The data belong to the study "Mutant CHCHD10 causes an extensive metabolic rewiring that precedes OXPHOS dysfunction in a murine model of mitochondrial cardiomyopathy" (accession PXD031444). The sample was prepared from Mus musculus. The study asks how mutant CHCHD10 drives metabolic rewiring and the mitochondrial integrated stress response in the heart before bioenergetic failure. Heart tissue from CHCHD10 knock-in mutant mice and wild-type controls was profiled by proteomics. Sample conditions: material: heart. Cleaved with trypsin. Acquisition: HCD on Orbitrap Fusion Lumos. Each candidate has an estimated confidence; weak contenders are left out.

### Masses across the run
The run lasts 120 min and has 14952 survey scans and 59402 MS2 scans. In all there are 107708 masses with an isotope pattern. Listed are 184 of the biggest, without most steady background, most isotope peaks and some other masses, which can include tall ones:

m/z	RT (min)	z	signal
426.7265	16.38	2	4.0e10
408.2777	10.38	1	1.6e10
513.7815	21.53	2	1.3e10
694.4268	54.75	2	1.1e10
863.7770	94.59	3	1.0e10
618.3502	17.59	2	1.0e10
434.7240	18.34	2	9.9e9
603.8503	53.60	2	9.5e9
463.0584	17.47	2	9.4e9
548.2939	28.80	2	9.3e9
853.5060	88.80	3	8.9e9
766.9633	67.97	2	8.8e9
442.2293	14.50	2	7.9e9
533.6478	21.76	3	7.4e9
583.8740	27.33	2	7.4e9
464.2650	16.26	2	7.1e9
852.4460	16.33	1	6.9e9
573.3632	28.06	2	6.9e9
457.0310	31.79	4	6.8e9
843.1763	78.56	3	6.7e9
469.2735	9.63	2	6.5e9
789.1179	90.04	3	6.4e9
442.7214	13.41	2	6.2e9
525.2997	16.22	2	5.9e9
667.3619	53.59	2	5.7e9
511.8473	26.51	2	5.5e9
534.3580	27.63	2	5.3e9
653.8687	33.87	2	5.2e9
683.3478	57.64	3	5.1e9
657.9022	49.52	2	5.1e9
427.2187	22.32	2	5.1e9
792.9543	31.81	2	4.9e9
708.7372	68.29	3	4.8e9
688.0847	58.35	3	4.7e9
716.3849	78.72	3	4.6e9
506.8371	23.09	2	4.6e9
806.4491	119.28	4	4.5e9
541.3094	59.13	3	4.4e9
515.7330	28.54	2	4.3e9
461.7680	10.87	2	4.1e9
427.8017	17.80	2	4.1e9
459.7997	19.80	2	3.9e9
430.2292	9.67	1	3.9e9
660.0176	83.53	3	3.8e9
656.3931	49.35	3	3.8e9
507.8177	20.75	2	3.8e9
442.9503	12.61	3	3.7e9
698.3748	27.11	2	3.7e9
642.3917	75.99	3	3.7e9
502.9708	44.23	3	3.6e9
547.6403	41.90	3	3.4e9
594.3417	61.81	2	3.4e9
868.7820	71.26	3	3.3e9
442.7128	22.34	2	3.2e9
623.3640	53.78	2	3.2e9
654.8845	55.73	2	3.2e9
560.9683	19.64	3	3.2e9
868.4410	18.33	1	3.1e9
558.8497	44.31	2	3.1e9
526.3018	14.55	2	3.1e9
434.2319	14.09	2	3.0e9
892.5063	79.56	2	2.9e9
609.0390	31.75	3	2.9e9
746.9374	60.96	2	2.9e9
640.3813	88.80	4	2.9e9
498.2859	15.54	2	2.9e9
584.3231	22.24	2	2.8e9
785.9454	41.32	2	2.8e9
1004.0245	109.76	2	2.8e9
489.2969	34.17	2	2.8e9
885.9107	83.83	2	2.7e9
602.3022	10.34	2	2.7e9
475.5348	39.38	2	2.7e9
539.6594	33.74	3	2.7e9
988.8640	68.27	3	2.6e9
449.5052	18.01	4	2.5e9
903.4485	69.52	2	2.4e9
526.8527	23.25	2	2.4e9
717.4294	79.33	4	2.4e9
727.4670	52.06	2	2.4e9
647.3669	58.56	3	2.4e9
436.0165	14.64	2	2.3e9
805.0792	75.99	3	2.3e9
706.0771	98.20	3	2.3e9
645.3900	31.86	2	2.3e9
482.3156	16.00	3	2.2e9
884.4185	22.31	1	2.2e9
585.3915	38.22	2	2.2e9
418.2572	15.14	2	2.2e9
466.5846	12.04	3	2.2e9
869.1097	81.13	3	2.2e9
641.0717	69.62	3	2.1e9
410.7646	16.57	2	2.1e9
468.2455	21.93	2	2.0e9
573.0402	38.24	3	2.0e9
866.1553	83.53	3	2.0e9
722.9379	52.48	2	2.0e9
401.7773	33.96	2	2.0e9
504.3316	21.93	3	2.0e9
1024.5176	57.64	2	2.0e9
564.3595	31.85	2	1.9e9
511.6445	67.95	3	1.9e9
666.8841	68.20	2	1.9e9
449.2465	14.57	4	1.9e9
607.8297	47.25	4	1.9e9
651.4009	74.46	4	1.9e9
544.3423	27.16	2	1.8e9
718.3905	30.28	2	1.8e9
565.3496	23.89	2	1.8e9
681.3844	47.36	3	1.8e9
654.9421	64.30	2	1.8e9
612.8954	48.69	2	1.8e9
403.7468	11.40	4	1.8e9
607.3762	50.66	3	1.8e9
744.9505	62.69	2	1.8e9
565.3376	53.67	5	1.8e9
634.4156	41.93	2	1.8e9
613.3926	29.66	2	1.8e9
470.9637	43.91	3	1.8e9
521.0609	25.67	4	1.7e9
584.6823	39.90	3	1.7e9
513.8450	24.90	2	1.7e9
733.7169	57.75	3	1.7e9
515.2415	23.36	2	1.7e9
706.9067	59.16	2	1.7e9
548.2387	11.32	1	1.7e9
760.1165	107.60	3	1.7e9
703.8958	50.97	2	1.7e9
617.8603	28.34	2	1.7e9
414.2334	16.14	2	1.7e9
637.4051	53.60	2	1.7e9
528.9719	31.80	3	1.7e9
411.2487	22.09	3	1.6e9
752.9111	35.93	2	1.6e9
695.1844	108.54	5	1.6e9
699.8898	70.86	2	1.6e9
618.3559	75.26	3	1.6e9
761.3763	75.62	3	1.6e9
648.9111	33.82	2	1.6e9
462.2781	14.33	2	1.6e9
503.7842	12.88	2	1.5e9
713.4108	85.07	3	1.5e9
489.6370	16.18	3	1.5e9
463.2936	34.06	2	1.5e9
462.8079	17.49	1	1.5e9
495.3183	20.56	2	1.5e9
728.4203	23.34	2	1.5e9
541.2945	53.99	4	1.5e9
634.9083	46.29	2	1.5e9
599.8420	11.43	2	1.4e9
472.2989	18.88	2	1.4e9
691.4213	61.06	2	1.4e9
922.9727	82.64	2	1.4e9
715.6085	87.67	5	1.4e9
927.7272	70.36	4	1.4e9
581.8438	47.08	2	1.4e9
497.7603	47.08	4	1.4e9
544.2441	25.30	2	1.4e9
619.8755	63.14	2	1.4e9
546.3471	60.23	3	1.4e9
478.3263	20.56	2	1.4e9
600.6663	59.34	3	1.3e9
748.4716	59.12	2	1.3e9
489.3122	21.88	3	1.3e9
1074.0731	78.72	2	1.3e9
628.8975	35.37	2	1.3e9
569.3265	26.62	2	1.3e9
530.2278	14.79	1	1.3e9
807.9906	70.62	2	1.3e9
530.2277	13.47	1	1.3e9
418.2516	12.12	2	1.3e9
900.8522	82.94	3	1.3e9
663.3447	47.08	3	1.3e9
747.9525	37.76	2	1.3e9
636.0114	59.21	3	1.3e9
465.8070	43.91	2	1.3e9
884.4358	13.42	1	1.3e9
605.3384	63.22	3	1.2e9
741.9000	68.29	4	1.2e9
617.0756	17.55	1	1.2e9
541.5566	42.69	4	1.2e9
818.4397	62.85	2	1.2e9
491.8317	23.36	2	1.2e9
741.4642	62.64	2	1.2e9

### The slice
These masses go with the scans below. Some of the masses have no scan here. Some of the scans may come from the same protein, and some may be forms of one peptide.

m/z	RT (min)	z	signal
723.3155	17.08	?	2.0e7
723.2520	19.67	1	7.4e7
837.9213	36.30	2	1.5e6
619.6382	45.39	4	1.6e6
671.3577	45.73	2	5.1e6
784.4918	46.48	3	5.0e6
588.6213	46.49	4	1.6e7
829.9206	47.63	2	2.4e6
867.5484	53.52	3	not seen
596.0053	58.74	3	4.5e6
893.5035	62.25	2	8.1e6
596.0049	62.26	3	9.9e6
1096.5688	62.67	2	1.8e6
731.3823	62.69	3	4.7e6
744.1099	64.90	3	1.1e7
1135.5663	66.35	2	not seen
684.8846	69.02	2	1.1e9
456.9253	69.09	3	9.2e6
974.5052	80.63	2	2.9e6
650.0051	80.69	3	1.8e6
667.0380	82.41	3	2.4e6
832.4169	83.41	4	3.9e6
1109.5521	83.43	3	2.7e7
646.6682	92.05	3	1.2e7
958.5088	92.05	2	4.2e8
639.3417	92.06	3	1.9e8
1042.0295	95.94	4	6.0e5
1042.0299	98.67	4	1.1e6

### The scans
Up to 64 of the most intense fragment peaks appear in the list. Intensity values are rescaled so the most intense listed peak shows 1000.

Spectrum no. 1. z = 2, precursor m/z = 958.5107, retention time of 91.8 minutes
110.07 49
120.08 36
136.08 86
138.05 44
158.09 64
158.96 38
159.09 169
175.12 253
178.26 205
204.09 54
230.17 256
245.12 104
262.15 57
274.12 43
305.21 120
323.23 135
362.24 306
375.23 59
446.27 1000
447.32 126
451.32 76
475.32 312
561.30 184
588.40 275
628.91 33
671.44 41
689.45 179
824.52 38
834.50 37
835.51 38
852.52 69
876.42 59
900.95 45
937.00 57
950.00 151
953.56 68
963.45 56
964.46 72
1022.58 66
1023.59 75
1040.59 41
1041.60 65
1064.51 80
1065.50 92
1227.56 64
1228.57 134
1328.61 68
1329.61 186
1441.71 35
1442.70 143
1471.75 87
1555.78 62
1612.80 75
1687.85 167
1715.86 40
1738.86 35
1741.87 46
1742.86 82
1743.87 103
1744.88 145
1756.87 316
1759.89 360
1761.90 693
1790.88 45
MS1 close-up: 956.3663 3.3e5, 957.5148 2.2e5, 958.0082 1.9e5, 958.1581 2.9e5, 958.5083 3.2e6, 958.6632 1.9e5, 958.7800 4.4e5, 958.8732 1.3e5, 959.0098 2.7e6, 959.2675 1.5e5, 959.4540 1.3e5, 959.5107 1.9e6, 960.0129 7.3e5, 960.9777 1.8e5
Fragment ions: 175.12 = y1 +R, 262.15 = y2 +S, 375.23 = y3 +L, 446.27 = y4 +A, 561.30 = y5 +D, 876.42 = y7 +WE, 963.45 = y8 +S, 1064.51 = y9 +T, 1227.56 = y10 +Y, 1328.61 = y11 +T, 1441.71 = y12 +L, 362.24 = b1 +[TMTpro]-G, 475.32 = b2 +L, 588.40 = b3 +L, 689.45 = b4 +T, 852.52 = b5 +Y, 953.56 = b6 +T, 1040.59 = b7 +S, 158.09 = y1-NH3, 245.12 = y2-NH3, 671.44 = b4-H2O, 834.50 = b5-H2O, 1022.58 = b7-H2O, 447.32 = a2, 824.52 = a5, 950.00 = p-NH3²⁺, 274.12 = int SW, 136.08 = imm(Y), 159.09 = imm(W), 305.21 = intact tag, 835.51 = b5-H2O+i, 1023.59 = b7-H2O+i
Candidates:
1) [TMTpro]-GLLTYTSWEDALSR - 0.99
From: NADH-ubiquinone oxidoreductase 75 kDa subunit, mitochondrial (Ndufs1, Q91VD9)

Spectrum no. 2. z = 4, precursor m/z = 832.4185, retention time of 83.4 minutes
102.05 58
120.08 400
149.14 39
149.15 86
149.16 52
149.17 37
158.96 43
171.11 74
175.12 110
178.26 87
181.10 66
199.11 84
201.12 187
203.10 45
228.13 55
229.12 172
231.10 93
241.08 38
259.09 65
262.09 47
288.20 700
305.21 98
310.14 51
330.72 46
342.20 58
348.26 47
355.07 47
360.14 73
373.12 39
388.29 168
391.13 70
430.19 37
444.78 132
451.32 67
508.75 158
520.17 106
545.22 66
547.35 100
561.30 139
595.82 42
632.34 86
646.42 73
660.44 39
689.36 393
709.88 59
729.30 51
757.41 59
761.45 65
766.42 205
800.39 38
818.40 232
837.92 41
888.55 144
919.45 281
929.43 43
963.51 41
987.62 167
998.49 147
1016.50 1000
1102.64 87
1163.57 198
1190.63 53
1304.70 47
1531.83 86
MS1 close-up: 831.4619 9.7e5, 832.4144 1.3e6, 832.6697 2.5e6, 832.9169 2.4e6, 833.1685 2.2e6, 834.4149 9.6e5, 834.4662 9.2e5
Fragment ions: 175.12 = y1 +R, 288.20 = y2 +L, 561.30 = y5 +GTD, 632.34 = y6 +A, 689.36 = y7 +G, 818.40 = y8 +E, 919.45 = y9 +T, 1016.50 = y10 +P, 508.75 = y10²⁺, 1163.57 = y11 +F, 229.12 = b2 +DL, 342.20 = b3 +L, 888.55 = b5 +NK[TMTpro], 444.78 = b5²⁺, 987.62 = b6 +V, 1102.64 = b7 +D, 1304.70 = b9 +SD, 709.88 = b10²⁺ +N, 1531.83 = b11 +L, 766.42 = b11²⁺, 800.39 = y8-H2O, 998.49 = y10-H2O, 757.41 = b11-H2O²⁺, 837.92 = b12-NH3²⁺, 201.12 = a2, 171.11 = int PT-CO, 181.10 = int PT-H2O, 199.11 = int PT, 203.10 = int TE-CO, 228.13 = int LN, 231.10 = int TE, 241.08 = int EE-H2O, 259.09 = int EE, 262.09 = int C[Carbamidomethyl]T, 360.14 = int TEE, 373.12 = int C[Carbamidomethyl]TE-H2O, 391.13 = int C[Carbamidomethyl]TE, 430.19 = int SDNL, 520.17 = int C[Carbamidomethyl]TEE, 547.35 = int NK[TMTpro], 646.42 = int NK[TMTpro]V, 660.44 = int LNK[TMTpro], 761.45 = int NK[TMTpro]VD, 102.05 = imm(E), 120.08 = imm(F), 305.21 = intact tag
Candidates:
1) DLLNK[TMTpro]VDSDNLC[Carbamidomethyl]TEEIFPTEGAGTDLR - 0.99
From: NADH-ubiquinone oxidoreductase 75 kDa subunit, mitochondrial (Ndufs1, Q91VD9)

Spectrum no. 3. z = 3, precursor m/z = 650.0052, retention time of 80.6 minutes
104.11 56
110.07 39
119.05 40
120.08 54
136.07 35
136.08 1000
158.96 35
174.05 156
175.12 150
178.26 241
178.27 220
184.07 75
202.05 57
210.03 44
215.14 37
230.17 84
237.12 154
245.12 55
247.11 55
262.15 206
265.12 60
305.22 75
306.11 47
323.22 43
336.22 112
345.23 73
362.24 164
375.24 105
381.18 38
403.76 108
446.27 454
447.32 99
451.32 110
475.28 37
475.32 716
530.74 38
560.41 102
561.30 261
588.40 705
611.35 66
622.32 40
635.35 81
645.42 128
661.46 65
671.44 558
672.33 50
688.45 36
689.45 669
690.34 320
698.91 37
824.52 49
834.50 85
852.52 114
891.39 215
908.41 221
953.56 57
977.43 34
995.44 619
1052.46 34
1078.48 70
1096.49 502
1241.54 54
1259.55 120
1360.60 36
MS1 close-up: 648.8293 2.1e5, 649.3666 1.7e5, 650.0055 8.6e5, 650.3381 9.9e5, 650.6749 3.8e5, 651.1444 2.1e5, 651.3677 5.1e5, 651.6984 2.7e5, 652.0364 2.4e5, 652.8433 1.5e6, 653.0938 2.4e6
Relative to scan 1, this peptide measures about 31.99 Da heavier. The peaks in common include that scan's b4, b5, b6, y1, y2, y3, y4 and y5. Shifted by that mass: scan 1's y7 to 908.41, y8 to 995.44, y9 to 1096.49, y10 to 1259.55, y11 to 1360.60.
Fragment ions: 175.12 = y1 +R, 262.15 = y2 +S, 375.24 = y3 +L, 446.27 = y4 +A, 561.30 = y5 +D, 690.34 = y6 +E, 908.41 = y7 +W[Dioxidation], 995.44 = y8 +S, 1096.49 = y9 +T, 1259.55 = y10 +Y, 1360.60 = y11 +T, 362.24 = b1 +[TMTpro]-G, 475.32 = b2 +L, 588.40 = b3 +L, 689.45 = b4 +T, 852.52 = b5 +Y, 953.56 = b6 +T, 245.12 = y2-NH3, 672.33 = y6-H2O, 891.39 = y7-NH3, 977.43 = y8-H2O, 1078.48 = y9-H2O, 1241.54 = y10-H2O, 671.44 = b4-H2O, 834.50 = b5-H2O, 447.32 = a2, 560.41 = a3, 661.46 = a4, 824.52 = a5, 215.14 = int LT, 237.12 = int TY-CO, 247.11 = int TY-H2O, 265.12 = int TY, 306.11 = int SW[Dioxidation], 136.08 = imm(Y), 305.22 = intact tag
Candidates:
1) [TMTpro]-GLLTYTSW[Dioxidation]EDALSR - 0.90
From: NADH-ubiquinone oxidoreductase 75 kDa subunit, mitochondrial (Ndufs1, Q91VD9)

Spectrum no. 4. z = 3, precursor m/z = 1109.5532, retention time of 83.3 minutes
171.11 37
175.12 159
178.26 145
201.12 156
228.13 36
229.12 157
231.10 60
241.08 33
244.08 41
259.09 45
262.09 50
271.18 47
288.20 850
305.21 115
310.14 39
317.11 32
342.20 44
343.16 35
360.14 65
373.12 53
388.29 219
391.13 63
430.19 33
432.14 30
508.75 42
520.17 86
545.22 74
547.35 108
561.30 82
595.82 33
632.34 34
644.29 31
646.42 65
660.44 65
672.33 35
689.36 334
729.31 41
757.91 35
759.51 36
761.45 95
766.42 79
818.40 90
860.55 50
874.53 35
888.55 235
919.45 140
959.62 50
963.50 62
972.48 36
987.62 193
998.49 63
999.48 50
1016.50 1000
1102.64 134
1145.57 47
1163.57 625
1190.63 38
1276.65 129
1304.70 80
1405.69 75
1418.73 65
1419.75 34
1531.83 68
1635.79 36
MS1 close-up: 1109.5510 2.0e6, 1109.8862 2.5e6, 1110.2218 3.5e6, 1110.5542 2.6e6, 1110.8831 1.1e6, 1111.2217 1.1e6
Same neutral mass as scan 2, at another charge and at about the same time. Shared peaks include that scan's y5, y6, y7, y8, y9, y10, y10²⁺ and y11.
Fragment ions: 175.12 = y1 +R, 288.20 = y2 +L, 561.30 = y5 +GTD, 632.34 = y6 +A, 689.36 = y7 +G, 818.40 = y8 +E, 919.45 = y9 +T, 1016.50 = y10 +P, 508.75 = y10²⁺, 1163.57 = y11 +F, 1276.65 = y12 +I, 1405.69 = y13 +E, 1635.79 = y15 +TE, 229.12 = b2 +DL, 342.20 = b3 +L, 888.55 = b5 +NK[TMTpro], 987.62 = b6 +V, 1102.64 = b7 +D, 1304.70 = b9 +SD, 1531.83 = b11 +NL, 766.42 = b11²⁺, 271.18 = y2-NH3, 672.33 = y7-NH3, 998.49 = y10-H2O, 999.48 = y10-NH3, 1145.57 = y11-H2O, 757.91 = b11-NH3²⁺, 201.12 = a2, 860.55 = a5, 959.62 = a6, 228.13 = int LN, 231.10 = int TE, 241.08 = int EE-H2O, 244.08 = int C[Carbamidomethyl]T-H2O, 259.09 = int EE, 262.09 = int C[Carbamidomethyl]T, 317.11 = int SDN, 343.16 = int DNL, 360.14 = int TEE, 373.12 = int C[Carbamidomethyl]TE-H2O, 391.13 = int C[Carbamidomethyl]TE, 430.19 = int SDNL, 432.14 = int DSDN, 520.17 = int C[Carbamidomethyl]TEE, 547.35 = int NK[TMTpro], 646.42 = int NK[TMTpro]V, 660.44 = int LNK[TMTpro], 759.51 = int LNK[TMTpro]V, 761.45 = int NK[TMTpro]VD, 305.21 = intact tag
Candidates:
1) DLLNK[TMTpro]VDSDNLC[Carbamidomethyl]TEEIFPTEGAGTDLR - 0.99
From: NADH-ubiquinone oxidoreductase 75 kDa subunit, mitochondrial (Ndufs1, Q91VD9)

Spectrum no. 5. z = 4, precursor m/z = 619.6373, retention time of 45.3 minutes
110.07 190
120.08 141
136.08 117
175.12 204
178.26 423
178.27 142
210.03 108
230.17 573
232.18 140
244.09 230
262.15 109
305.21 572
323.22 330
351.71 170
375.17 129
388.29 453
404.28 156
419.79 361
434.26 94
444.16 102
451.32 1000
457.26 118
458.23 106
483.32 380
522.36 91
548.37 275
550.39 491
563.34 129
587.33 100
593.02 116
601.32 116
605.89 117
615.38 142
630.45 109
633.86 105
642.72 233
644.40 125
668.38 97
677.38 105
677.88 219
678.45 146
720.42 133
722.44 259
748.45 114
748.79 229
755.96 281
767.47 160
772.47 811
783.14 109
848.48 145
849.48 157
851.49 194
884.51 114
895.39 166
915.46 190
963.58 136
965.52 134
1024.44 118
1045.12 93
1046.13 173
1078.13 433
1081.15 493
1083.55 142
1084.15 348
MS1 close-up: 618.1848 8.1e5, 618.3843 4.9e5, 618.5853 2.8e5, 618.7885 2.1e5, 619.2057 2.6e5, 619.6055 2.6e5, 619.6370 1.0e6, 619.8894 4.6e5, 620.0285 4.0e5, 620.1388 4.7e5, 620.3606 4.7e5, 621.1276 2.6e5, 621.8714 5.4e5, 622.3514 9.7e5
Fragment ions: 451.32 = y1 +K[TMTpro], 550.39 = y2 +V, 722.44 = y4 +GD, 851.49 = y5 +E, 965.52 = y6 +N, 755.96 = y8²⁺ +IK[TMTpro], 483.32 = b3²⁺ +[TMTpro]-K[TMTpro]LD, 963.58 = b9²⁺, 642.72 = b9³⁺, 615.38 = p-NH3⁴⁺, 305.21 = intact tag
Candidates:
1) [TMTpro]-K[TMTpro]LDIK[TMTpro]NEGDVK[TMTpro] - 0.99
From: Induced myeloid leukemia cell differentiation protein Mcl-1 homolog (Mcl1, P97287)

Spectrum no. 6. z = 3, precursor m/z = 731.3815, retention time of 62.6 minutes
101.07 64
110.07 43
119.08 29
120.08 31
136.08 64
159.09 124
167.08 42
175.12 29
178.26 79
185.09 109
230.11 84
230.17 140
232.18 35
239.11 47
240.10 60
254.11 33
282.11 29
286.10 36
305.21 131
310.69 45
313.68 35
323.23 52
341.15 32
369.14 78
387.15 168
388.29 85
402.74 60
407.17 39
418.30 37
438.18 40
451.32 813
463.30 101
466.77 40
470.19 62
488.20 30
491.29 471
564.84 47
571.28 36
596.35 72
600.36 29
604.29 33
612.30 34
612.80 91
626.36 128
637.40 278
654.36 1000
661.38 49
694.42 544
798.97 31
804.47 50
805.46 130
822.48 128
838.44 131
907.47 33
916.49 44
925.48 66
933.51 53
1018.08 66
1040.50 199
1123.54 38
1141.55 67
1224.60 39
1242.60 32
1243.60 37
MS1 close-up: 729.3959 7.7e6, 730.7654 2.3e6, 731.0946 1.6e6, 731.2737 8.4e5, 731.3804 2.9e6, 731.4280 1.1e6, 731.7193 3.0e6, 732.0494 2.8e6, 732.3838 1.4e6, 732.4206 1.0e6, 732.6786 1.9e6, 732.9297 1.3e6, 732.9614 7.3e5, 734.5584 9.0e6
Fragment ions: 451.32 = y1 +K[TMTpro], 637.40 = y2 +W, 694.42 = y3 +G, 822.48 = y4 +Q, 491.29 = b1 +[TMTpro]-W, 654.36 = b2 +Y, 838.44 = b4 +PS, 925.48 = b5 +S, 1040.50 = b6 +D, 1141.55 = b7 +T, 1242.60 = b8 +T, 310.69 = y2-NH3²⁺, 804.47 = y4-H2O, 805.46 = y4-NH3, 933.51 = y5-NH3, 907.47 = b5-H2O, 1123.54 = b7-H2O, 463.30 = a1, 626.36 = a2, 167.08 = int PS-H2O, 185.09 = int PS, 230.11 = int TQ, 387.15 = int PSSD, 488.20 = int PSSDT, 101.07 = imm(Q), 136.08 = imm(Y), 159.09 = imm(W), 305.21 = intact tag, 1243.60 = b8+i
Candidates:
1) [TMTpro]-WYPSSDTTQQGWK[TMTpro] - 0.99
From: RNA-binding protein with multiple splicing 2 (Rbpms2, Q8VC52)

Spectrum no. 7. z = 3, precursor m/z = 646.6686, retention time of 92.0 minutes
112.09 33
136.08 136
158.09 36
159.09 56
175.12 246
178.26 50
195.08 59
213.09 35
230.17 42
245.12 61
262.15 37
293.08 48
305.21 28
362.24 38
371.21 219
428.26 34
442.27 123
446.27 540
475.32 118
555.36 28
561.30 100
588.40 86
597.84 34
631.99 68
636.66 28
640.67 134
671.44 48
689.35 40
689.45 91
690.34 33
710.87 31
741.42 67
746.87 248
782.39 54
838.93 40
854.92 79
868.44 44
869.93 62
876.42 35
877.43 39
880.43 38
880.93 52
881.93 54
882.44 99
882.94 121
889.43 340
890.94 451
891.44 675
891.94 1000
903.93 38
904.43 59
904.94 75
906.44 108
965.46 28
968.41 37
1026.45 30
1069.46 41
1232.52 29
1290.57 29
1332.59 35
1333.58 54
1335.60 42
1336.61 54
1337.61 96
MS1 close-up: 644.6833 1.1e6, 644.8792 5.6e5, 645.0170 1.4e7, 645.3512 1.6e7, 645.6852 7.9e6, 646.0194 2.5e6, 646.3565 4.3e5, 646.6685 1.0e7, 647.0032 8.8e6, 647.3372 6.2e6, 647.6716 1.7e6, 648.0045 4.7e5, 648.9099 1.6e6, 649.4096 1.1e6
Fragment ions: -
Candidates: unassigned

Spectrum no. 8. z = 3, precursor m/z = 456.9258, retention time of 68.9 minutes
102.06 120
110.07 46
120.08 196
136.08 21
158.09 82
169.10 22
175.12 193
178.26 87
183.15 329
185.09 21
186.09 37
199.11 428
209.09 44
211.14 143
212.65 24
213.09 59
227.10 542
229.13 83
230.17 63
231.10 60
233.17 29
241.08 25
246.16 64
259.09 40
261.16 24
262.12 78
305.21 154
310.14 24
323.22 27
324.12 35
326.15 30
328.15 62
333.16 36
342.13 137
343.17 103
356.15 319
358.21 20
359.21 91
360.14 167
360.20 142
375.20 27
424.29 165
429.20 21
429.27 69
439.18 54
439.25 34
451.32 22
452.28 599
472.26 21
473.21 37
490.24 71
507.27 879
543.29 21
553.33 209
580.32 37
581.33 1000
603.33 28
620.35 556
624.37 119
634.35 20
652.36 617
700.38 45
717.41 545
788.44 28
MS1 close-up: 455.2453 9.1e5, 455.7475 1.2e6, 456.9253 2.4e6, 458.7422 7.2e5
Fragment ions: 175.12 = y1 +R, 246.16 = y2 +A, 360.20 = y3 +N, 507.27 = y4 +F, 620.35 = y5 +L, 717.41 = y6 +P, 359.21 = y6²⁺, 788.44 = y7 +A, 452.28 = b1 +[TMTpro]-F, 581.33 = b2 +E, 652.36 = b3 +A, 158.09 = y1-NH3, 229.13 = y2-NH3, 343.17 = y3-NH3, 490.24 = y4-NH3, 603.33 = y5-NH3, 700.38 = y6-NH3, 634.35 = b3-H2O, 424.29 = a1, 553.33 = a2, 624.37 = a3, 169.10 = int AP, 183.15 = int PL-CO, 186.09 = int NA, 211.14 = int PL, 233.17 = int LF-CO, 261.16 = int LF, 262.12 = int FN, 333.16 = int FNA, 358.21 = int PLF, 375.20 = int LFN, 472.26 = int PLFN, 543.29 = int PLFNA, 102.06 = imm(E), 120.08 = imm(F), 305.21 = intact tag
Candidates:
1) [TMTpro]-FEAPLFNAR - 0.99
From: NADH-ubiquinone oxidoreductase 75 kDa subunit, mitochondrial (Ndufs1, Q91VD9)

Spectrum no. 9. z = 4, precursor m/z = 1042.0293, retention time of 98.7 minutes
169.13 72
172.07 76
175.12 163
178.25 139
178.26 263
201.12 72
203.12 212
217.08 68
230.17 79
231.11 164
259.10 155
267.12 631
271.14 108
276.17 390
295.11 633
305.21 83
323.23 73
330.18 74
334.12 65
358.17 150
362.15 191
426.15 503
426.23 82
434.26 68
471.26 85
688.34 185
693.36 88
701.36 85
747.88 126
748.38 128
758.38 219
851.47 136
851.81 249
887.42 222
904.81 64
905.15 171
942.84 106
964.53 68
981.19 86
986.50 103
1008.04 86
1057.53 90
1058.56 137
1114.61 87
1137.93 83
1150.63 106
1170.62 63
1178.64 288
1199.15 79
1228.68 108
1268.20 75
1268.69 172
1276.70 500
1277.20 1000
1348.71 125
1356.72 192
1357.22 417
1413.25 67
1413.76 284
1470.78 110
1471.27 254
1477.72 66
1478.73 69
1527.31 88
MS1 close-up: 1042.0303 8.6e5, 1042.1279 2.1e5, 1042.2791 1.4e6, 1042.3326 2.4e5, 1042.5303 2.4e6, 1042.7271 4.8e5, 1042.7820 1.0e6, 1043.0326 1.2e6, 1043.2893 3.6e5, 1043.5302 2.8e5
Fragment ions: 175.12 = y1 +R, 276.17 = y2 +T, 688.34 = y5 +PWE, 747.88 = y12²⁺, 1114.61 = y16²⁺, 1178.64 = y18²⁺ +GA, 1276.70 = y20²⁺ +PV, 851.47 = y20³⁺, 1356.72 = y21²⁺ +C[Carbamidomethyl], 904.81 = y21³⁺, 1413.25 = y22²⁺ +I, 1470.78 = y23²⁺ +D, 1527.31 = y24²⁺ +I, 295.11 = b2 +M[Oxidation]F, 426.15 = b3 +M, 1477.72 = y12-NH3, 1268.20 = y20-NH3²⁺, 231.11 = b2-CH4SO, 362.15 = b3-CH4SO, 267.12 = a2, 259.10 = int SGN, 271.14 = int GNV, 358.17 = int SGNV, 305.21 = intact tag, 748.38 = y12²⁺+i, 851.81 = y20³⁺+i, 905.15 = y21³⁺+i, 1268.69 = y20-NH3²⁺+i, 1277.20 = y20²⁺+i, 1357.22 = y21²⁺+i, 1471.27 = y23²⁺+i, 1478.73 = y12-NH3+i
Candidates:
1) M[Oxidation]FMSELSGNVIDIC[Carbamidomethyl]PVGALTSK[TMTpro]PYAFTARPWETR - 0.85
From: NADH-ubiquinone oxidoreductase 75 kDa subunit, mitochondrial (Ndufs1, Q91VD9)

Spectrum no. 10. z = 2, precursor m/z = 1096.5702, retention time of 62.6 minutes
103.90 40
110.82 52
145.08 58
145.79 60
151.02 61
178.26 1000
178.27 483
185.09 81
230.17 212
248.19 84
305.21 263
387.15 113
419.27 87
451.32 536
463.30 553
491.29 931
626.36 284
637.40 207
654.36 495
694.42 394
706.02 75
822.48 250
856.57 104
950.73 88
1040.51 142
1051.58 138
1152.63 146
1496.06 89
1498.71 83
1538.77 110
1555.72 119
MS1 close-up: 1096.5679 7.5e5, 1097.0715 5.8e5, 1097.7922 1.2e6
The same neutral mass as scan 6, at another charge and at about the same time. Shared peaks include that scan's b1, b2, b6, y1, y2, y3 and y4.
Fragment ions: 451.32 = y1 +K[TMTpro], 637.40 = y2 +W, 694.42 = y3 +G, 822.48 = y4 +Q, 1051.58 = y6 +TQ, 1152.63 = y7 +T, 1538.77 = y11, 491.29 = b1 +[TMTpro]-W, 654.36 = b2 +Y, 1040.51 = b6, 1498.71 = b10, 1555.72 = b11 +G, 463.30 = a1, 626.36 = a2, 185.09 = int PS, 387.15 = int PSSD, 305.21 = intact tag
Candidates:
1) [TMTpro]-WYPSSDTTQQGWK[TMTpro] - 0.99
From: RNA-binding protein with multiple splicing 2 (Rbpms2, Q8VC52)

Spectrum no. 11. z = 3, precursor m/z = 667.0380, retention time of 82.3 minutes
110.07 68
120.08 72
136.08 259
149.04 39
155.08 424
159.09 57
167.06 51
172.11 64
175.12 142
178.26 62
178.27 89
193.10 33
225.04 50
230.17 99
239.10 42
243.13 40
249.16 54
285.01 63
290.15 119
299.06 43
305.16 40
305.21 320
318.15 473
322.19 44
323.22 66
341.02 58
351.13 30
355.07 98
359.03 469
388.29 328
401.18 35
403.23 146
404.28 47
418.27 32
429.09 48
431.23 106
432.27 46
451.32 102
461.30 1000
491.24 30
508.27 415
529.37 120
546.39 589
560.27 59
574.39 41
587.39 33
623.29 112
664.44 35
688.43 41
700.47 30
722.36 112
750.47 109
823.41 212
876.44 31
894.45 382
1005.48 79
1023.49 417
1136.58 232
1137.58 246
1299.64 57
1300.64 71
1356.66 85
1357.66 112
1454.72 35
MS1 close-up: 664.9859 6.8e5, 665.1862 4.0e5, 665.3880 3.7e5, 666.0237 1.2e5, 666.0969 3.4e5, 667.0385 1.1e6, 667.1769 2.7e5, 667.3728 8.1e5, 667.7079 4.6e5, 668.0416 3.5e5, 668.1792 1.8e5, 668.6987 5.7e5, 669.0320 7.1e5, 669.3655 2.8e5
Fragment ions: 175.12 = y1 +R, 322.19 = y2 +F, 508.27 = y3 +W, 623.29 = y4 +D, 722.36 = y5 +V, 823.41 = y6 +T, 894.45 = y7 +A, 1023.49 = y8 +E, 1136.58 = y9 +L, 1299.64 = y10 +Y, 1356.66 = y11 +G, 546.39 = b2 +LK[TMTpro], 700.47 = b4 +PG, 432.27 = b5²⁺ +Y, 305.16 = y2-NH3, 491.24 = y3-NH3, 876.44 = y7-H2O, 1005.48 = y8-H2O, 560.27 = y9-NH3²⁺, 529.37 = b2-NH3, 155.08 = int PG, 243.13 = int LE, 318.15 = int PGY, 401.18 = int VDW, 431.23 = int PGYL, 587.39 = int K[TMTpro]PG, 120.08 = imm(F), 136.08 = imm(Y), 159.09 = imm(W), 305.21 = intact tag, 1137.58 = y9+i, 1300.64 = y10+i, 1357.66 = y11+i
Candidates:
1) LK[TMTpro]PGYLEATVDWFR - 0.99
From: Inorganic pyrophosphatase (Ppa1, Q9D819)

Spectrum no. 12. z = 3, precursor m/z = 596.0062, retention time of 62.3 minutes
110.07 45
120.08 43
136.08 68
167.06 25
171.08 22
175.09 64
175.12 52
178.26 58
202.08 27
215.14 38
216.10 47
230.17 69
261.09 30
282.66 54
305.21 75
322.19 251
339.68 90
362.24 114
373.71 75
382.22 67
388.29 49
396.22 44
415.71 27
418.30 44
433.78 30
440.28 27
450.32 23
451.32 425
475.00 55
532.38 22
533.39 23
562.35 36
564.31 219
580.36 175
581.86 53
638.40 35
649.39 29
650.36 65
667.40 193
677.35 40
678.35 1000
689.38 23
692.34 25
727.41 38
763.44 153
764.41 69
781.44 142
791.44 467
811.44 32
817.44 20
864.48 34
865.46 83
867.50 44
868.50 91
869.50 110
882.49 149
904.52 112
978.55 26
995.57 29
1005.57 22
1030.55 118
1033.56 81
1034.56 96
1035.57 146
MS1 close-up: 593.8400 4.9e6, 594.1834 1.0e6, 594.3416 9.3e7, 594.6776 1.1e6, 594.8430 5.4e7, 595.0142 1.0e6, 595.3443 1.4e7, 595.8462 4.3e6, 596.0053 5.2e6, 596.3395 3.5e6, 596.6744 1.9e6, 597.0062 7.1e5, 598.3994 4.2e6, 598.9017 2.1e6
Fragment ions: 451.32 = y1 +K[TMTpro], 580.36 = y2 +E, 667.40 = y3 +S, 781.44 = y4 +N, 882.49 = y5 +T, 995.57 = y6 +L, 362.24 = b1 +[TMTpro]-G, 564.31 = b2 +W[Oxidation], 678.35 = b3 +N, 791.44 = b4 +I, 904.52 = b5 +L, 1005.57 = b6 +T, 562.35 = y2-H2O, 649.39 = y3-H2O, 764.41 = y4-NH3, 864.48 = y5-H2O, 865.46 = y5-NH3, 978.55 = y6-NH3, 650.36 = a3, 763.44 = a4, 202.08 = int NS, 215.14 = int LT, 216.10 = int TN, 305.21 = intact tag
Candidates:
1) [TMTpro]-GW[Oxidation]NILTNSEK[TMTpro] - 0.90
From: NADH-ubiquinone oxidoreductase 75 kDa subunit, mitochondrial (Ndufs1, Q91VD9)

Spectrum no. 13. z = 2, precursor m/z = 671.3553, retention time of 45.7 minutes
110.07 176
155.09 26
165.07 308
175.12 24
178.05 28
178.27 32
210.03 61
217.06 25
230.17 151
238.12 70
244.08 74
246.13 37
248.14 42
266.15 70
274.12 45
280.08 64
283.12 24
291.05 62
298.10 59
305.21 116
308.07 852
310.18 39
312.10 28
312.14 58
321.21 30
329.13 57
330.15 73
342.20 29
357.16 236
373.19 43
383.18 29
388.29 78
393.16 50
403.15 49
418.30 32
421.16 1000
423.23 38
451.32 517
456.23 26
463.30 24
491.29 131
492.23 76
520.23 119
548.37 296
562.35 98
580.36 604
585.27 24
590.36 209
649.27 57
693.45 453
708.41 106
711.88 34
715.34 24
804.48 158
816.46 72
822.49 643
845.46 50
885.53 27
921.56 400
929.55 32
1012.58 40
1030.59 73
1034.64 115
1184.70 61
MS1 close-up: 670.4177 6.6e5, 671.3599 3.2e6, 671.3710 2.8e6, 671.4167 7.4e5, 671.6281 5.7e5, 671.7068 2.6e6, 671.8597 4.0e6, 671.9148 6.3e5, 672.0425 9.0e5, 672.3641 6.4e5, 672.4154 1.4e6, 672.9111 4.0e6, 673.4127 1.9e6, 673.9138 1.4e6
Fragment ions: 451.32 = y1 +K[TMTpro], 580.36 = y2 +E, 693.45 = y3 +I, 822.49 = y4 +E, 921.56 = y5 +V, 1034.64 = y6 +L, 308.07 = b2 +M[Oxidation]C[Carbamidomethyl], 421.16 = b3 +L, 520.23 = b4 +V, 649.27 = b5 +E, 562.35 = y2-H2O, 804.48 = y4-H2O, 244.08 = b2-CH4SO, 357.16 = b3-CH4SO, 403.15 = b3-H2O, 456.23 = b4-CH4SO, 585.27 = b5-CH4SO, 280.08 = a2, 393.16 = a3, 492.23 = a4, 246.13 = int C[Carbamidomethyl]L-CO, 274.12 = int C[Carbamidomethyl]L, 342.20 = int LVE, 373.19 = int C[Carbamidomethyl]LV, 305.21 = intact tag
Candidates:
1) M[Oxidation]C[Carbamidomethyl]LVEIEK[TMTpro] - 0.99
From: NADH-ubiquinone oxidoreductase 75 kDa subunit, mitochondrial (Ndufs1, Q91VD9)

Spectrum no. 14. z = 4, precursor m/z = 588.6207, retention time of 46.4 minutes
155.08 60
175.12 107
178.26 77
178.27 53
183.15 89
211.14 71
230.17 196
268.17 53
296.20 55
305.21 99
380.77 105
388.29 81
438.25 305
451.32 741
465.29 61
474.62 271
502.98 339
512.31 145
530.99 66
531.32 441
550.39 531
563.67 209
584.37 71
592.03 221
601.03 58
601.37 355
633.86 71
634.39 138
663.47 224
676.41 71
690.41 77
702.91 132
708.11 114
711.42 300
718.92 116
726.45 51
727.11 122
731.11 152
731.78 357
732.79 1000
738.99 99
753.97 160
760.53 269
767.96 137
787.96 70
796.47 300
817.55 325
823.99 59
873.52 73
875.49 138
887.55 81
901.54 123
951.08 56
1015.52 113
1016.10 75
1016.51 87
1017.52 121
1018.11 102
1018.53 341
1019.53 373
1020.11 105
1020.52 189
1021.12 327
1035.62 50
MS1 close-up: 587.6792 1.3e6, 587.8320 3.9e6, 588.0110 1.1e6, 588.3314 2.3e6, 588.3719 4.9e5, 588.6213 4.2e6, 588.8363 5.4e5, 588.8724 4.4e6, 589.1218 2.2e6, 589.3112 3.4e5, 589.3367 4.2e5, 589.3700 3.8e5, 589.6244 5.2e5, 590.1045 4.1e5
Fragment ions: 451.32 = y1 +K[TMTpro], 550.39 = y2 +V, 663.47 = y3 +L, 760.53 = y4 +P, 380.77 = y4²⁺, 817.55 = y5 +G, 738.99 = y8²⁺ +K[TMTpro]NI, 875.49 = b5, 438.25 = b5²⁺, 711.42 = b7²⁺ +K[TMTpro]N, 474.62 = b7³⁺, 767.96 = b8²⁺ +I, 512.31 = b8³⁺, 796.47 = b9²⁺ +G, 531.32 = b9³⁺, 563.67 = b10³⁺ +P, 901.54 = b11²⁺ +L, 601.37 = b11³⁺, 951.08 = b12²⁺ +V, 634.39 = b12³⁺, 702.91 = b7-NH3²⁺, 787.96 = b9-NH3²⁺, 584.37 = p-NH3⁴⁺, 155.08 = int GP, 183.15 = int PL-CO, 211.14 = int PL, 268.17 = int IGP, 305.21 = intact tag
Candidates:
1) [TMTpro]-RAVEDK[TMTpro]NIGPLVK[TMTpro] - 0.99
From: NADH-ubiquinone oxidoreductase 75 kDa subunit, mitochondrial (Ndufs1, Q91VD9)

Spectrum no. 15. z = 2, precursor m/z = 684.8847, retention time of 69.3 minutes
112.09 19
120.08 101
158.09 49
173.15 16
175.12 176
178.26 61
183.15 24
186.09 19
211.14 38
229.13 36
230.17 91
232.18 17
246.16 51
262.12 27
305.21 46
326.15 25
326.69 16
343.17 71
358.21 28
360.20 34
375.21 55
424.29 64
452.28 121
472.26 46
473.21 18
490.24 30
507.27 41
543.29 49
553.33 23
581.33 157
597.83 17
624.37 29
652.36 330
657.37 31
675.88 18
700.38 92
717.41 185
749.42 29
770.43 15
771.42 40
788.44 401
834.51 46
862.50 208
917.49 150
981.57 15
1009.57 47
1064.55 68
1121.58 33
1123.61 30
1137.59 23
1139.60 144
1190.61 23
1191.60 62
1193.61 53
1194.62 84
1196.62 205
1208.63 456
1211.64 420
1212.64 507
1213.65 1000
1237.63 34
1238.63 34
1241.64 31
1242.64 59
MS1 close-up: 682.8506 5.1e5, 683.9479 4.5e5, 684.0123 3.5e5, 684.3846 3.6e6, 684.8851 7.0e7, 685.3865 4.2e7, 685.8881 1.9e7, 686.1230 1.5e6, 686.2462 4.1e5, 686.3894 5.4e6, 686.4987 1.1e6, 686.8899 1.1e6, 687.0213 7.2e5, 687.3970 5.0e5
The same neutral mass as scan 8, at another charge and at about the same time. Shared peaks include that scan's b2, b3, y1, y2, y3, y4, y6 and y7.
Fragment ions: 175.12 = y1 +R, 246.16 = y2 +A, 360.20 = y3 +N, 507.27 = y4 +F, 717.41 = y6 +PL, 788.44 = y7 +A, 917.49 = y8 +E, 452.28 = b1 +[TMTpro]-F, 581.33 = b2 +E, 652.36 = b3 +A, 749.42 = b4 +P, 862.50 = b5 +L, 1009.57 = b6 +F, 1123.61 = b7 +N, 158.09 = y1-NH3, 229.13 = y2-NH3, 343.17 = y3-NH3, 490.24 = y4-NH3, 700.38 = y6-NH3, 771.42 = y7-NH3, 424.29 = a1, 553.33 = a2, 624.37 = a3, 834.51 = a5, 981.57 = a6, 675.88 = p-H2O²⁺, 358.21 = int PLF, 472.26 = int PLFN, 543.29 = int PLFNA, 112.09 = imm(R-NH3), 120.08 = imm(F), 305.21 = intact tag
Candidates:
1) [TMTpro]-FEAPLFNAR - 0.99
From: NADH-ubiquinone oxidoreductase 75 kDa subunit, mitochondrial (Ndufs1, Q91VD9)

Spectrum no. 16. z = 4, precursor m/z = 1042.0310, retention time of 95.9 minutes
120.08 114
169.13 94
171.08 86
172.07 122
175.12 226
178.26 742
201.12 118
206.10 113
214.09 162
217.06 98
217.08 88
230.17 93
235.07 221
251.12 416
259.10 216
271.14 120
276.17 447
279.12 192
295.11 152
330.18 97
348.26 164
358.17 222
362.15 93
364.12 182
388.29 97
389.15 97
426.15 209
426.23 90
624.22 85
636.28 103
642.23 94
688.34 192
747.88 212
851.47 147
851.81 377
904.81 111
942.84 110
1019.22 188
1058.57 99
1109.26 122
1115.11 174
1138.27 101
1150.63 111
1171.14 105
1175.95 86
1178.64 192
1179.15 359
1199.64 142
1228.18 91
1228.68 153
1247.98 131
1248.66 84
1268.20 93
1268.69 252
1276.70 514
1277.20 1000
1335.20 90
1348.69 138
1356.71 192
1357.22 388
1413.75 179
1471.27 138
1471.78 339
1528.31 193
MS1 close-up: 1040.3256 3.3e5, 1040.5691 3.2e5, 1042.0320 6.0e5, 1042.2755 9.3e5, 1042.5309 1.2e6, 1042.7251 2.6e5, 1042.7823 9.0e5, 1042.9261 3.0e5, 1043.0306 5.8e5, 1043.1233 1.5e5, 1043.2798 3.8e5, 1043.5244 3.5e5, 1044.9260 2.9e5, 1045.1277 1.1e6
Fragment ions: 175.12 = y1 +R, 276.17 = y2 +T, 688.34 = y5 +PWE, 747.88 = y12²⁺, 1178.64 = y18²⁺, 1228.18 = y19²⁺ +V, 1276.70 = y20²⁺ +P, 851.47 = y20³⁺, 1356.71 = y21²⁺ +C[Carbamidomethyl], 904.81 = y21³⁺, 295.11 = b2 +M[Oxidation]F, 426.15 = b3 +M, 642.23 = b5 +SE, 1268.20 = y20-NH3²⁺, 362.15 = b3-CH4SO, 624.22 = b5-H2O, 259.10 = int SGN, 271.14 = int GNV, 358.17 = int SGNV, 389.15 = int DIC[Carbamidomethyl], 120.08 = imm(F), 851.81 = y20³⁺+i, 1179.15 = y18²⁺+i, 1228.68 = y19²⁺+i, 1268.69 = y20-NH3²⁺+i, 1277.20 = y20²⁺+i, 1357.22 = y21²⁺+i
Candidates:
1) M[Oxidation]FMSELSGNVIDIC[Carbamidomethyl]PVGALTSK[TMTpro]PYAFTARPWETR - 0.45
2) MFM[Oxidation]SELSGNVIDIC[Carbamidomethyl]PVGALTSK[TMTpro]PYAFTARPWETR - 0.45
From: NADH-ubiquinone oxidoreductase 75 kDa subunit, mitochondrial (Ndufs1, Q91VD9)

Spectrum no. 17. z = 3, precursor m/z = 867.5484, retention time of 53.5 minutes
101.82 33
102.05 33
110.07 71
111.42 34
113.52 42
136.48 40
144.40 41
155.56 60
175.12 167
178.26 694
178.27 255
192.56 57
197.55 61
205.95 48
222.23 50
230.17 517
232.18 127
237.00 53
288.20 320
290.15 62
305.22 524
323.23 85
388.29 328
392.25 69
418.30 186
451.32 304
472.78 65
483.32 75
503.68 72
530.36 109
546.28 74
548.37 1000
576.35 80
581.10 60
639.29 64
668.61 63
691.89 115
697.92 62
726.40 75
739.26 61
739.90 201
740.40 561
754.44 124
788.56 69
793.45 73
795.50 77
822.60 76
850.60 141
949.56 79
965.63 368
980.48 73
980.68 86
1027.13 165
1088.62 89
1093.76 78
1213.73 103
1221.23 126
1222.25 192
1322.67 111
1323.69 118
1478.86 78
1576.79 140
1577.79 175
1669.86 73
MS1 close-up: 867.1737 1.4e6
Fragment ions: 451.32 = y1 +K[TMTpro], 548.37 = y2 +P, 980.68 = y3 +K[TMTpro], 1093.76 = y4 +I, 418.30 = b1 +[TMTpro]-L, 850.60 = b2 +K[TMTpro], 965.63 = b3 +N[Deamidated], 483.32 = b3²⁺, 576.35 = b5²⁺ +GE, 754.44 = b8²⁺ +LEN, 1027.13 = b10²⁺ +IK[TMTpro], 530.36 = y2-H2O, 822.60 = a2, 102.05 = imm(E), 305.22 = intact tag
Candidates:
1) [TMTpro]-LK[TMTpro]N[Deamidated]GELENIK[TMTpro]PK[TMTpro] - 0.99
From: Platelet-activating factor acetylhydrolase IB subunit alpha2 (Pafah1b2, Q61206)

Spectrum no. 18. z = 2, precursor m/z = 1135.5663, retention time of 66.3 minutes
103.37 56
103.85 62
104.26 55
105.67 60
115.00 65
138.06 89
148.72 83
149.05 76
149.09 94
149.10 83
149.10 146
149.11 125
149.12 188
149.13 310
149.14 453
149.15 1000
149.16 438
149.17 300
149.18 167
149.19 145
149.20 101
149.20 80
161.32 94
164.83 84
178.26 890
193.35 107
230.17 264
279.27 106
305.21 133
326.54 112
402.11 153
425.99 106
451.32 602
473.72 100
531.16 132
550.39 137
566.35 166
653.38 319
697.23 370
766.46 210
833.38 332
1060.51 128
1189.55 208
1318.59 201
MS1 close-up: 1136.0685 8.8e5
Fragment ions: 451.32 = y1 +K[TMTpro], 566.35 = y2 +D, 653.38 = y3 +S, 766.46 = y4 +I, 833.38 = b4, 1060.51 = b6 +IN, 1189.55 = b7 +E, 1318.59 = b8 +E, 305.21 = intact tag
Candidates:
1) [TMTpro]-M[Oxidation]HEDINEEWISDK[TMTpro] - 0.99
From: NADH-ubiquinone oxidoreductase 75 kDa subunit, mitochondrial (Ndufs1, Q91VD9)

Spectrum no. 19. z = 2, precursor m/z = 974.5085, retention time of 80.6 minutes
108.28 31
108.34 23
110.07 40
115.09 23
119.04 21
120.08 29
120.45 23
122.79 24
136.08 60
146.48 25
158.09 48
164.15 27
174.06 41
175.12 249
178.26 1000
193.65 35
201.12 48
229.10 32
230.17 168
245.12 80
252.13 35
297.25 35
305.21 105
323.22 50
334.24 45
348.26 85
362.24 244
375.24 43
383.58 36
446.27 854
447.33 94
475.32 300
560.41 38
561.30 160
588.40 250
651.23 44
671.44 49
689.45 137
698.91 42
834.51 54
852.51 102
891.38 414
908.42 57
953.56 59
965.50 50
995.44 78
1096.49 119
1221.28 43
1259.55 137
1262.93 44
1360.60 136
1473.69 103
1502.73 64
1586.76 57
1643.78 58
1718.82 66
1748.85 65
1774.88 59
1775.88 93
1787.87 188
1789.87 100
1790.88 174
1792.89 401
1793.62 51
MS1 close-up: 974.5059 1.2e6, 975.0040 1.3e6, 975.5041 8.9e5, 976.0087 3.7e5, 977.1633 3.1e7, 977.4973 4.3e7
Same neutral mass as scan 3, at another charge and at about the same time. The peaks in common include that scan's y1, y3, y4, y5, y8, y9, y10 and y11.
Fragment ions: 175.12 = y1 +R, 375.24 = y3 +LS, 446.27 = y4 +A, 561.30 = y5 +D, 995.44 = y8 +SW[Dioxidation]E, 1096.49 = y9 +T, 1259.55 = y10 +Y, 1360.60 = y11 +T, 1473.69 = y12 +L, 1586.76 = y13 +L, 362.24 = b1 +[TMTpro]-G, 475.32 = b2 +L, 588.40 = b3 +L, 689.45 = b4 +T, 852.51 = b5 +Y, 953.56 = b6 +T, 1502.73 = b10, 158.09 = y1-NH3, 245.12 = y2-NH3, 891.38 = y7-NH3, 671.44 = b4-H2O, 834.51 = b5-H2O, 334.24 = a1, 447.33 = a2, 560.41 = a3, 965.50 = p-H2O²⁺, 201.12 = int LS, 136.08 = imm(Y), 305.21 = intact tag
Candidates:
1) [TMTpro]-GLLTYTSW[Dioxidation]EDALSR - 0.90
From: NADH-ubiquinone oxidoreductase 75 kDa subunit, mitochondrial (Ndufs1, Q91VD9)

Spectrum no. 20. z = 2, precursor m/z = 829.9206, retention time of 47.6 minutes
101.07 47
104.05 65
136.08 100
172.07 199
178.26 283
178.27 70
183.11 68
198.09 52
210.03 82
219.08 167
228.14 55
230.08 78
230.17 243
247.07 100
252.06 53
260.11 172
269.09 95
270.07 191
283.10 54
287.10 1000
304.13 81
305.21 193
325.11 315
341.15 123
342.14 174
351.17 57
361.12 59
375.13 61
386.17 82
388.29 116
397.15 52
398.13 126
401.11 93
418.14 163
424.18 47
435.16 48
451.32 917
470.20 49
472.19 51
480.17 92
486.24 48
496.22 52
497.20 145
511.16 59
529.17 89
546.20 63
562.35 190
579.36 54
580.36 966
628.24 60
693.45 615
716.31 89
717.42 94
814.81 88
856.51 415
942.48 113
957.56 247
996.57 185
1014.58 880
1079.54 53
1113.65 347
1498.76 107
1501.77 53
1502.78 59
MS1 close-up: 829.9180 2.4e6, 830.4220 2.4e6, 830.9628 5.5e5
Fragment ions: 451.32 = y1 +K[TMTpro], 580.36 = y2 +E, 693.45 = y3 +I, 856.51 = y4 +Y, 957.56 = y5 +T, 1014.58 = y6 +G, 1113.65 = y7 +V, 172.07 = b2 +GN, 287.10 = b3 +D, 418.14 = b4 +M, 546.20 = b5 +Q, 562.35 = y2-H2O, 996.57 = y6-H2O, 269.09 = b3-H2O, 270.07 = b3-NH3, 401.11 = b4-NH3, 529.17 = b5-NH3, 628.24 = b6-NH3, 219.08 = int DM-CO, 228.14 = int QV, 230.08 = int ND, 247.07 = int DM, 260.11 = int MQ, 361.12 = int NDM, 375.13 = int DMQ, 101.07 = imm(Q), 104.05 = imm(M), 136.08 = imm(Y), 305.21 = intact tag
Candidates:
1) GNDMQVGTYIEK[TMTpro] - 0.99
From: NADH-ubiquinone oxidoreductase 75 kDa subunit, mitochondrial (Ndufs1, Q91VD9)

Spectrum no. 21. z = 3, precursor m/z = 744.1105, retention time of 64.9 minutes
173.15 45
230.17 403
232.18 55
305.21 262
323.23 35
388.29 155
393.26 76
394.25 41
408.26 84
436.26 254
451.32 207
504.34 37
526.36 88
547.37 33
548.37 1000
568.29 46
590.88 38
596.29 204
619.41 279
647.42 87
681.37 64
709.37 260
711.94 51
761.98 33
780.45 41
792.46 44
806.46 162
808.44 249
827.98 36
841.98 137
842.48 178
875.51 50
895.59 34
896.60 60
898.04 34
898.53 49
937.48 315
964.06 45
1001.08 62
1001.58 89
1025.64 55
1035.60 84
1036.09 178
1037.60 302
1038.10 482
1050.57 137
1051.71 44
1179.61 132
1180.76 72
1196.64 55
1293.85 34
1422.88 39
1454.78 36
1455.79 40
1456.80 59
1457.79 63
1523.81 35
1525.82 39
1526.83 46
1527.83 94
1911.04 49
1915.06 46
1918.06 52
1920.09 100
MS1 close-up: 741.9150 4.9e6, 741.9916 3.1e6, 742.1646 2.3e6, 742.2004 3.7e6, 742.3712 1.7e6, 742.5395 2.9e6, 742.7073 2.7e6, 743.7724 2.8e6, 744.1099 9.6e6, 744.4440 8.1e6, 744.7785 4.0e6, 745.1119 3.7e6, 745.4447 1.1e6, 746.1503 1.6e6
Fragment ions: 451.32 = y1 +K[TMTpro], 548.37 = y2 +P, 619.41 = y3 +A, 1051.71 = y4 +K[TMTpro], 526.36 = y4²⁺, 1180.76 = y5 +E, 590.88 = y5²⁺, 1293.85 = y6 +I, 647.42 = y6²⁺, 1422.88 = y7 +E, 711.94 = y7²⁺, 898.04 = y10²⁺ +C[Carbamidomethyl]LV, 436.26 = b1 +[TMTpro]-M, 596.29 = b2 +C[Carbamidomethyl], 709.37 = b3 +L, 808.44 = b4 +V, 937.48 = b5 +E, 1050.57 = b6 +I, 1179.61 = b7 +E, 806.46 = b8²⁺ +K[TMTpro], 841.98 = b9²⁺ +A, 408.26 = a1, 568.29 = a2, 681.37 = a3, 780.45 = a4, 504.34 = int K[TMTpro]A, 305.21 = intact tag, 842.48 = b9²⁺+i
Candidates:
1) [TMTpro]-MC[Carbamidomethyl]LVEIEK[TMTpro]APK[TMTpro] - 0.99
From: NADH-ubiquinone oxidoreductase 75 kDa subunit, mitochondrial (Ndufs1, Q91VD9)

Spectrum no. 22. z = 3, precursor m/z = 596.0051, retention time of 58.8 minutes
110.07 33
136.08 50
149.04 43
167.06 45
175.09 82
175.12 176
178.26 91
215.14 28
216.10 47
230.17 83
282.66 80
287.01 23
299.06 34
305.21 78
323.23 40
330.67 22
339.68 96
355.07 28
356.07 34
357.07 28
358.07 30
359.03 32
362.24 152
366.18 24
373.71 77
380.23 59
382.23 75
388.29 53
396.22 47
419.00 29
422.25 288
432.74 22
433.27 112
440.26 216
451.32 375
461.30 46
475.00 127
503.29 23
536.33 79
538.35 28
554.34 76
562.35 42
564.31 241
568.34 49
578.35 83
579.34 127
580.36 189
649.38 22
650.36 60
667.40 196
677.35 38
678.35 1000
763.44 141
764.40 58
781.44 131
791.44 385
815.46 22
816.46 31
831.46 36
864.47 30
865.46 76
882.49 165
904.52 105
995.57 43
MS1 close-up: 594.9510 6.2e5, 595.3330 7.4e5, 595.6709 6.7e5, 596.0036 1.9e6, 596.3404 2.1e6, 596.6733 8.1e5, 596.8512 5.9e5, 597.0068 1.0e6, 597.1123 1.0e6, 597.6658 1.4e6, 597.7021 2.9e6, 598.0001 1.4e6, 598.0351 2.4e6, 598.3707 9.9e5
Same precursor as scan 12, but 4 min earlier. The peaks in common include scan 12's b4, b5, y1, y2, y3, y4, y5 and y6.
Fragment ions: 451.32 = y1 +K[TMTpro], 580.36 = y2 +E, 667.40 = y3 +S, 781.44 = y4 +N, 882.49 = y5 +T, 995.57 = y6 +L, 362.24 = b1 +[TMTpro]-G, 564.31 = b2 +W[Oxidation], 678.35 = b3 +N, 791.44 = b4 +I, 904.52 = b5 +L, 562.35 = y2-H2O, 649.38 = y3-H2O, 764.40 = y4-NH3, 864.47 = y5-H2O, 865.46 = y5-NH3, 432.74 = y5-H2O²⁺, 650.36 = a3, 763.44 = a4, 215.14 = int LT, 216.10 = int TN, 305.21 = intact tag
Candidates:
1) [TMTpro]-GW[Oxidation]NILTNSEK[TMTpro] - 0.90
From: NADH-ubiquinone oxidoreductase 75 kDa subunit, mitochondrial (Ndufs1, Q91VD9)

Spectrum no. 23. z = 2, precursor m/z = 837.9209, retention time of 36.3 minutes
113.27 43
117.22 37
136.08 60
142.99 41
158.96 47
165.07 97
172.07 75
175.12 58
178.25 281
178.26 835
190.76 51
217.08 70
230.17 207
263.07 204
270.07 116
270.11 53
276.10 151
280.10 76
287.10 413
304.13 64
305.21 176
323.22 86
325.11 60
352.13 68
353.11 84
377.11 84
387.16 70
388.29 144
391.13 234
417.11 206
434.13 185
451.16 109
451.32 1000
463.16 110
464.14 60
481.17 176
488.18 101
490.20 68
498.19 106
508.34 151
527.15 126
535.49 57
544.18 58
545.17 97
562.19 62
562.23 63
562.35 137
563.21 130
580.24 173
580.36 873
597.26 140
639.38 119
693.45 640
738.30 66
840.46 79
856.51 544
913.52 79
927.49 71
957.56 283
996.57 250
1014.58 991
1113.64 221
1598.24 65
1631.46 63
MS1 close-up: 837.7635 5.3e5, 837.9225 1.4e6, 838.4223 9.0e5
Compared with scan 20, this peptide measures about 16.00 Da heavier. Shared peaks include scan 20's b2, b3, y1, y2, y3, y4, y5 and y6. Shifted by that mass: that scan's b4 to 434.13, b5 to 562.19.
Fragment ions: 451.32 = y1 +K[TMTpro], 580.36 = y2 +E, 693.45 = y3 +I, 856.51 = y4 +Y, 957.56 = y5 +T, 1014.58 = y6 +G, 172.07 = b2 +GN, 287.10 = b3 +D, 434.13 = b4 +M[Oxidation], 562.19 = b5 +Q, 562.35 = y2-H2O, 996.57 = y6-H2O, 270.07 = b3-NH3, 417.11 = b4-NH3, 498.19 = b5-CH4SO, 544.18 = b5-H2O, 545.17 = b5-NH3, 597.26 = b6-CH4SO, 263.07 = int DM[Oxidation], 276.10 = int M[Oxidation]Q, 377.11 = int NDM[Oxidation], 391.13 = int DM[Oxidation]Q, 490.20 = int DM[Oxidation]QV, 136.08 = imm(Y), 305.21 = intact tag
Candidates:
1) GNDM[Oxidation]QVGTYIEK[TMTpro] - 0.99
From: NADH-ubiquinone oxidoreductase 75 kDa subunit, mitochondrial (Ndufs1, Q91VD9)

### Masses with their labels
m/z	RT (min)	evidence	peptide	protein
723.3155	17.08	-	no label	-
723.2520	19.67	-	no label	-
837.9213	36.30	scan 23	GNDM[Oxidation]QVGTYIEK[TMTpro]	Ndufs1
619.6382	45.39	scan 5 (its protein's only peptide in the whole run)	[TMTpro]-K[TMTpro]LDIK[TMTpro]NEGDVK[TMTpro]	Mcl1 (rests on one peptide)
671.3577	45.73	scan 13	M[Oxidation]C[Carbamidomethyl]LVEIEK[TMTpro]	Ndufs1
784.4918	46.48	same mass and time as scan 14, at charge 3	[TMTpro]-RAVEDK[TMTpro]NIGPLVK[TMTpro]	Ndufs1
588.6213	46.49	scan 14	[TMTpro]-RAVEDK[TMTpro]NIGPLVK[TMTpro]	Ndufs1
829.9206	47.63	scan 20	GNDMQVGTYIEK[TMTpro]	Ndufs1
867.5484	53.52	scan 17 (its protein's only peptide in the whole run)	[TMTpro]-LK[TMTpro]N[Deamidated]GELENIK[TMTpro]PK[TMTpro]	Pafah1b2 (rests on one peptide)
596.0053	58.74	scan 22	[TMTpro]-GW[Oxidation]NILTNSEK[TMTpro]	Ndufs1
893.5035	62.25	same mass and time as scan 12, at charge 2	[TMTpro]-GW[Oxidation]NILTNSEK[TMTpro]	Ndufs1
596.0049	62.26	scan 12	[TMTpro]-GW[Oxidation]NILTNSEK[TMTpro]	Ndufs1
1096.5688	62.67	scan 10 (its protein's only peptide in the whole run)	[TMTpro]-WYPSSDTTQQGWK[TMTpro]	Rbpms2 (rests on one peptide)
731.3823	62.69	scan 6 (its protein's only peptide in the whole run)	[TMTpro]-WYPSSDTTQQGWK[TMTpro]	Rbpms2 (rests on one peptide)
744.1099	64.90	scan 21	[TMTpro]-MC[Carbamidomethyl]LVEIEK[TMTpro]APK[TMTpro]	Ndufs1
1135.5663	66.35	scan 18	[TMTpro]-M[Oxidation]HEDINEEWISDK[TMTpro]	Ndufs1
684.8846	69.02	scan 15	[TMTpro]-FEAPLFNAR	Ndufs1
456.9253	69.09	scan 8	[TMTpro]-FEAPLFNAR	Ndufs1
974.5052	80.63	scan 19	[TMTpro]-GLLTYTSW[Dioxidation]EDALSR	Ndufs1
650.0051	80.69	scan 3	[TMTpro]-GLLTYTSW[Dioxidation]EDALSR	Ndufs1
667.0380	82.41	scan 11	LK[TMTpro]PGYLEATVDWFR	Ppa1
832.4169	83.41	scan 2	DLLNK[TMTpro]VDSDNLC[Carbamidomethyl]TEEIFPTEGAGTDLR	Ndufs1
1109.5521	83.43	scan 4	DLLNK[TMTpro]VDSDNLC[Carbamidomethyl]TEEIFPTEGAGTDLR	Ndufs1
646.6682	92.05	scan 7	no label	-
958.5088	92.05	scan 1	[TMTpro]-GLLTYTSWEDALSR	Ndufs1
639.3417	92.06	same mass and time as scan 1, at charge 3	[TMTpro]-GLLTYTSWEDALSR	Ndufs1
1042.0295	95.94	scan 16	M[Oxidation]FMSELSGNVIDIC[Carbamidomethyl]PVGALTSK[TMTpro]PYAFTARPWETR (site uncertain)	Ndufs1
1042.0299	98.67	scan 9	M[Oxidation]FMSELSGNVIDIC[Carbamidomethyl]PVGALTSK[TMTpro]PYAFTARPWETR	Ndufs1

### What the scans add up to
- Scans 1, 2, 3, 4, 8, 9, 12, 13, 14, 15, 16, 18, 19, 20, 21, 22 and 23: 10 peptides of NADH-ubiquinone oxidoreductase 75 kDa subunit, mitochondrial (Ndufs1, Q91VD9). These scans cover residues 77-87, 99-108, 158-170, 201-246, 277-289, 312-325, 356-382 and 409-417 of its 727 residues.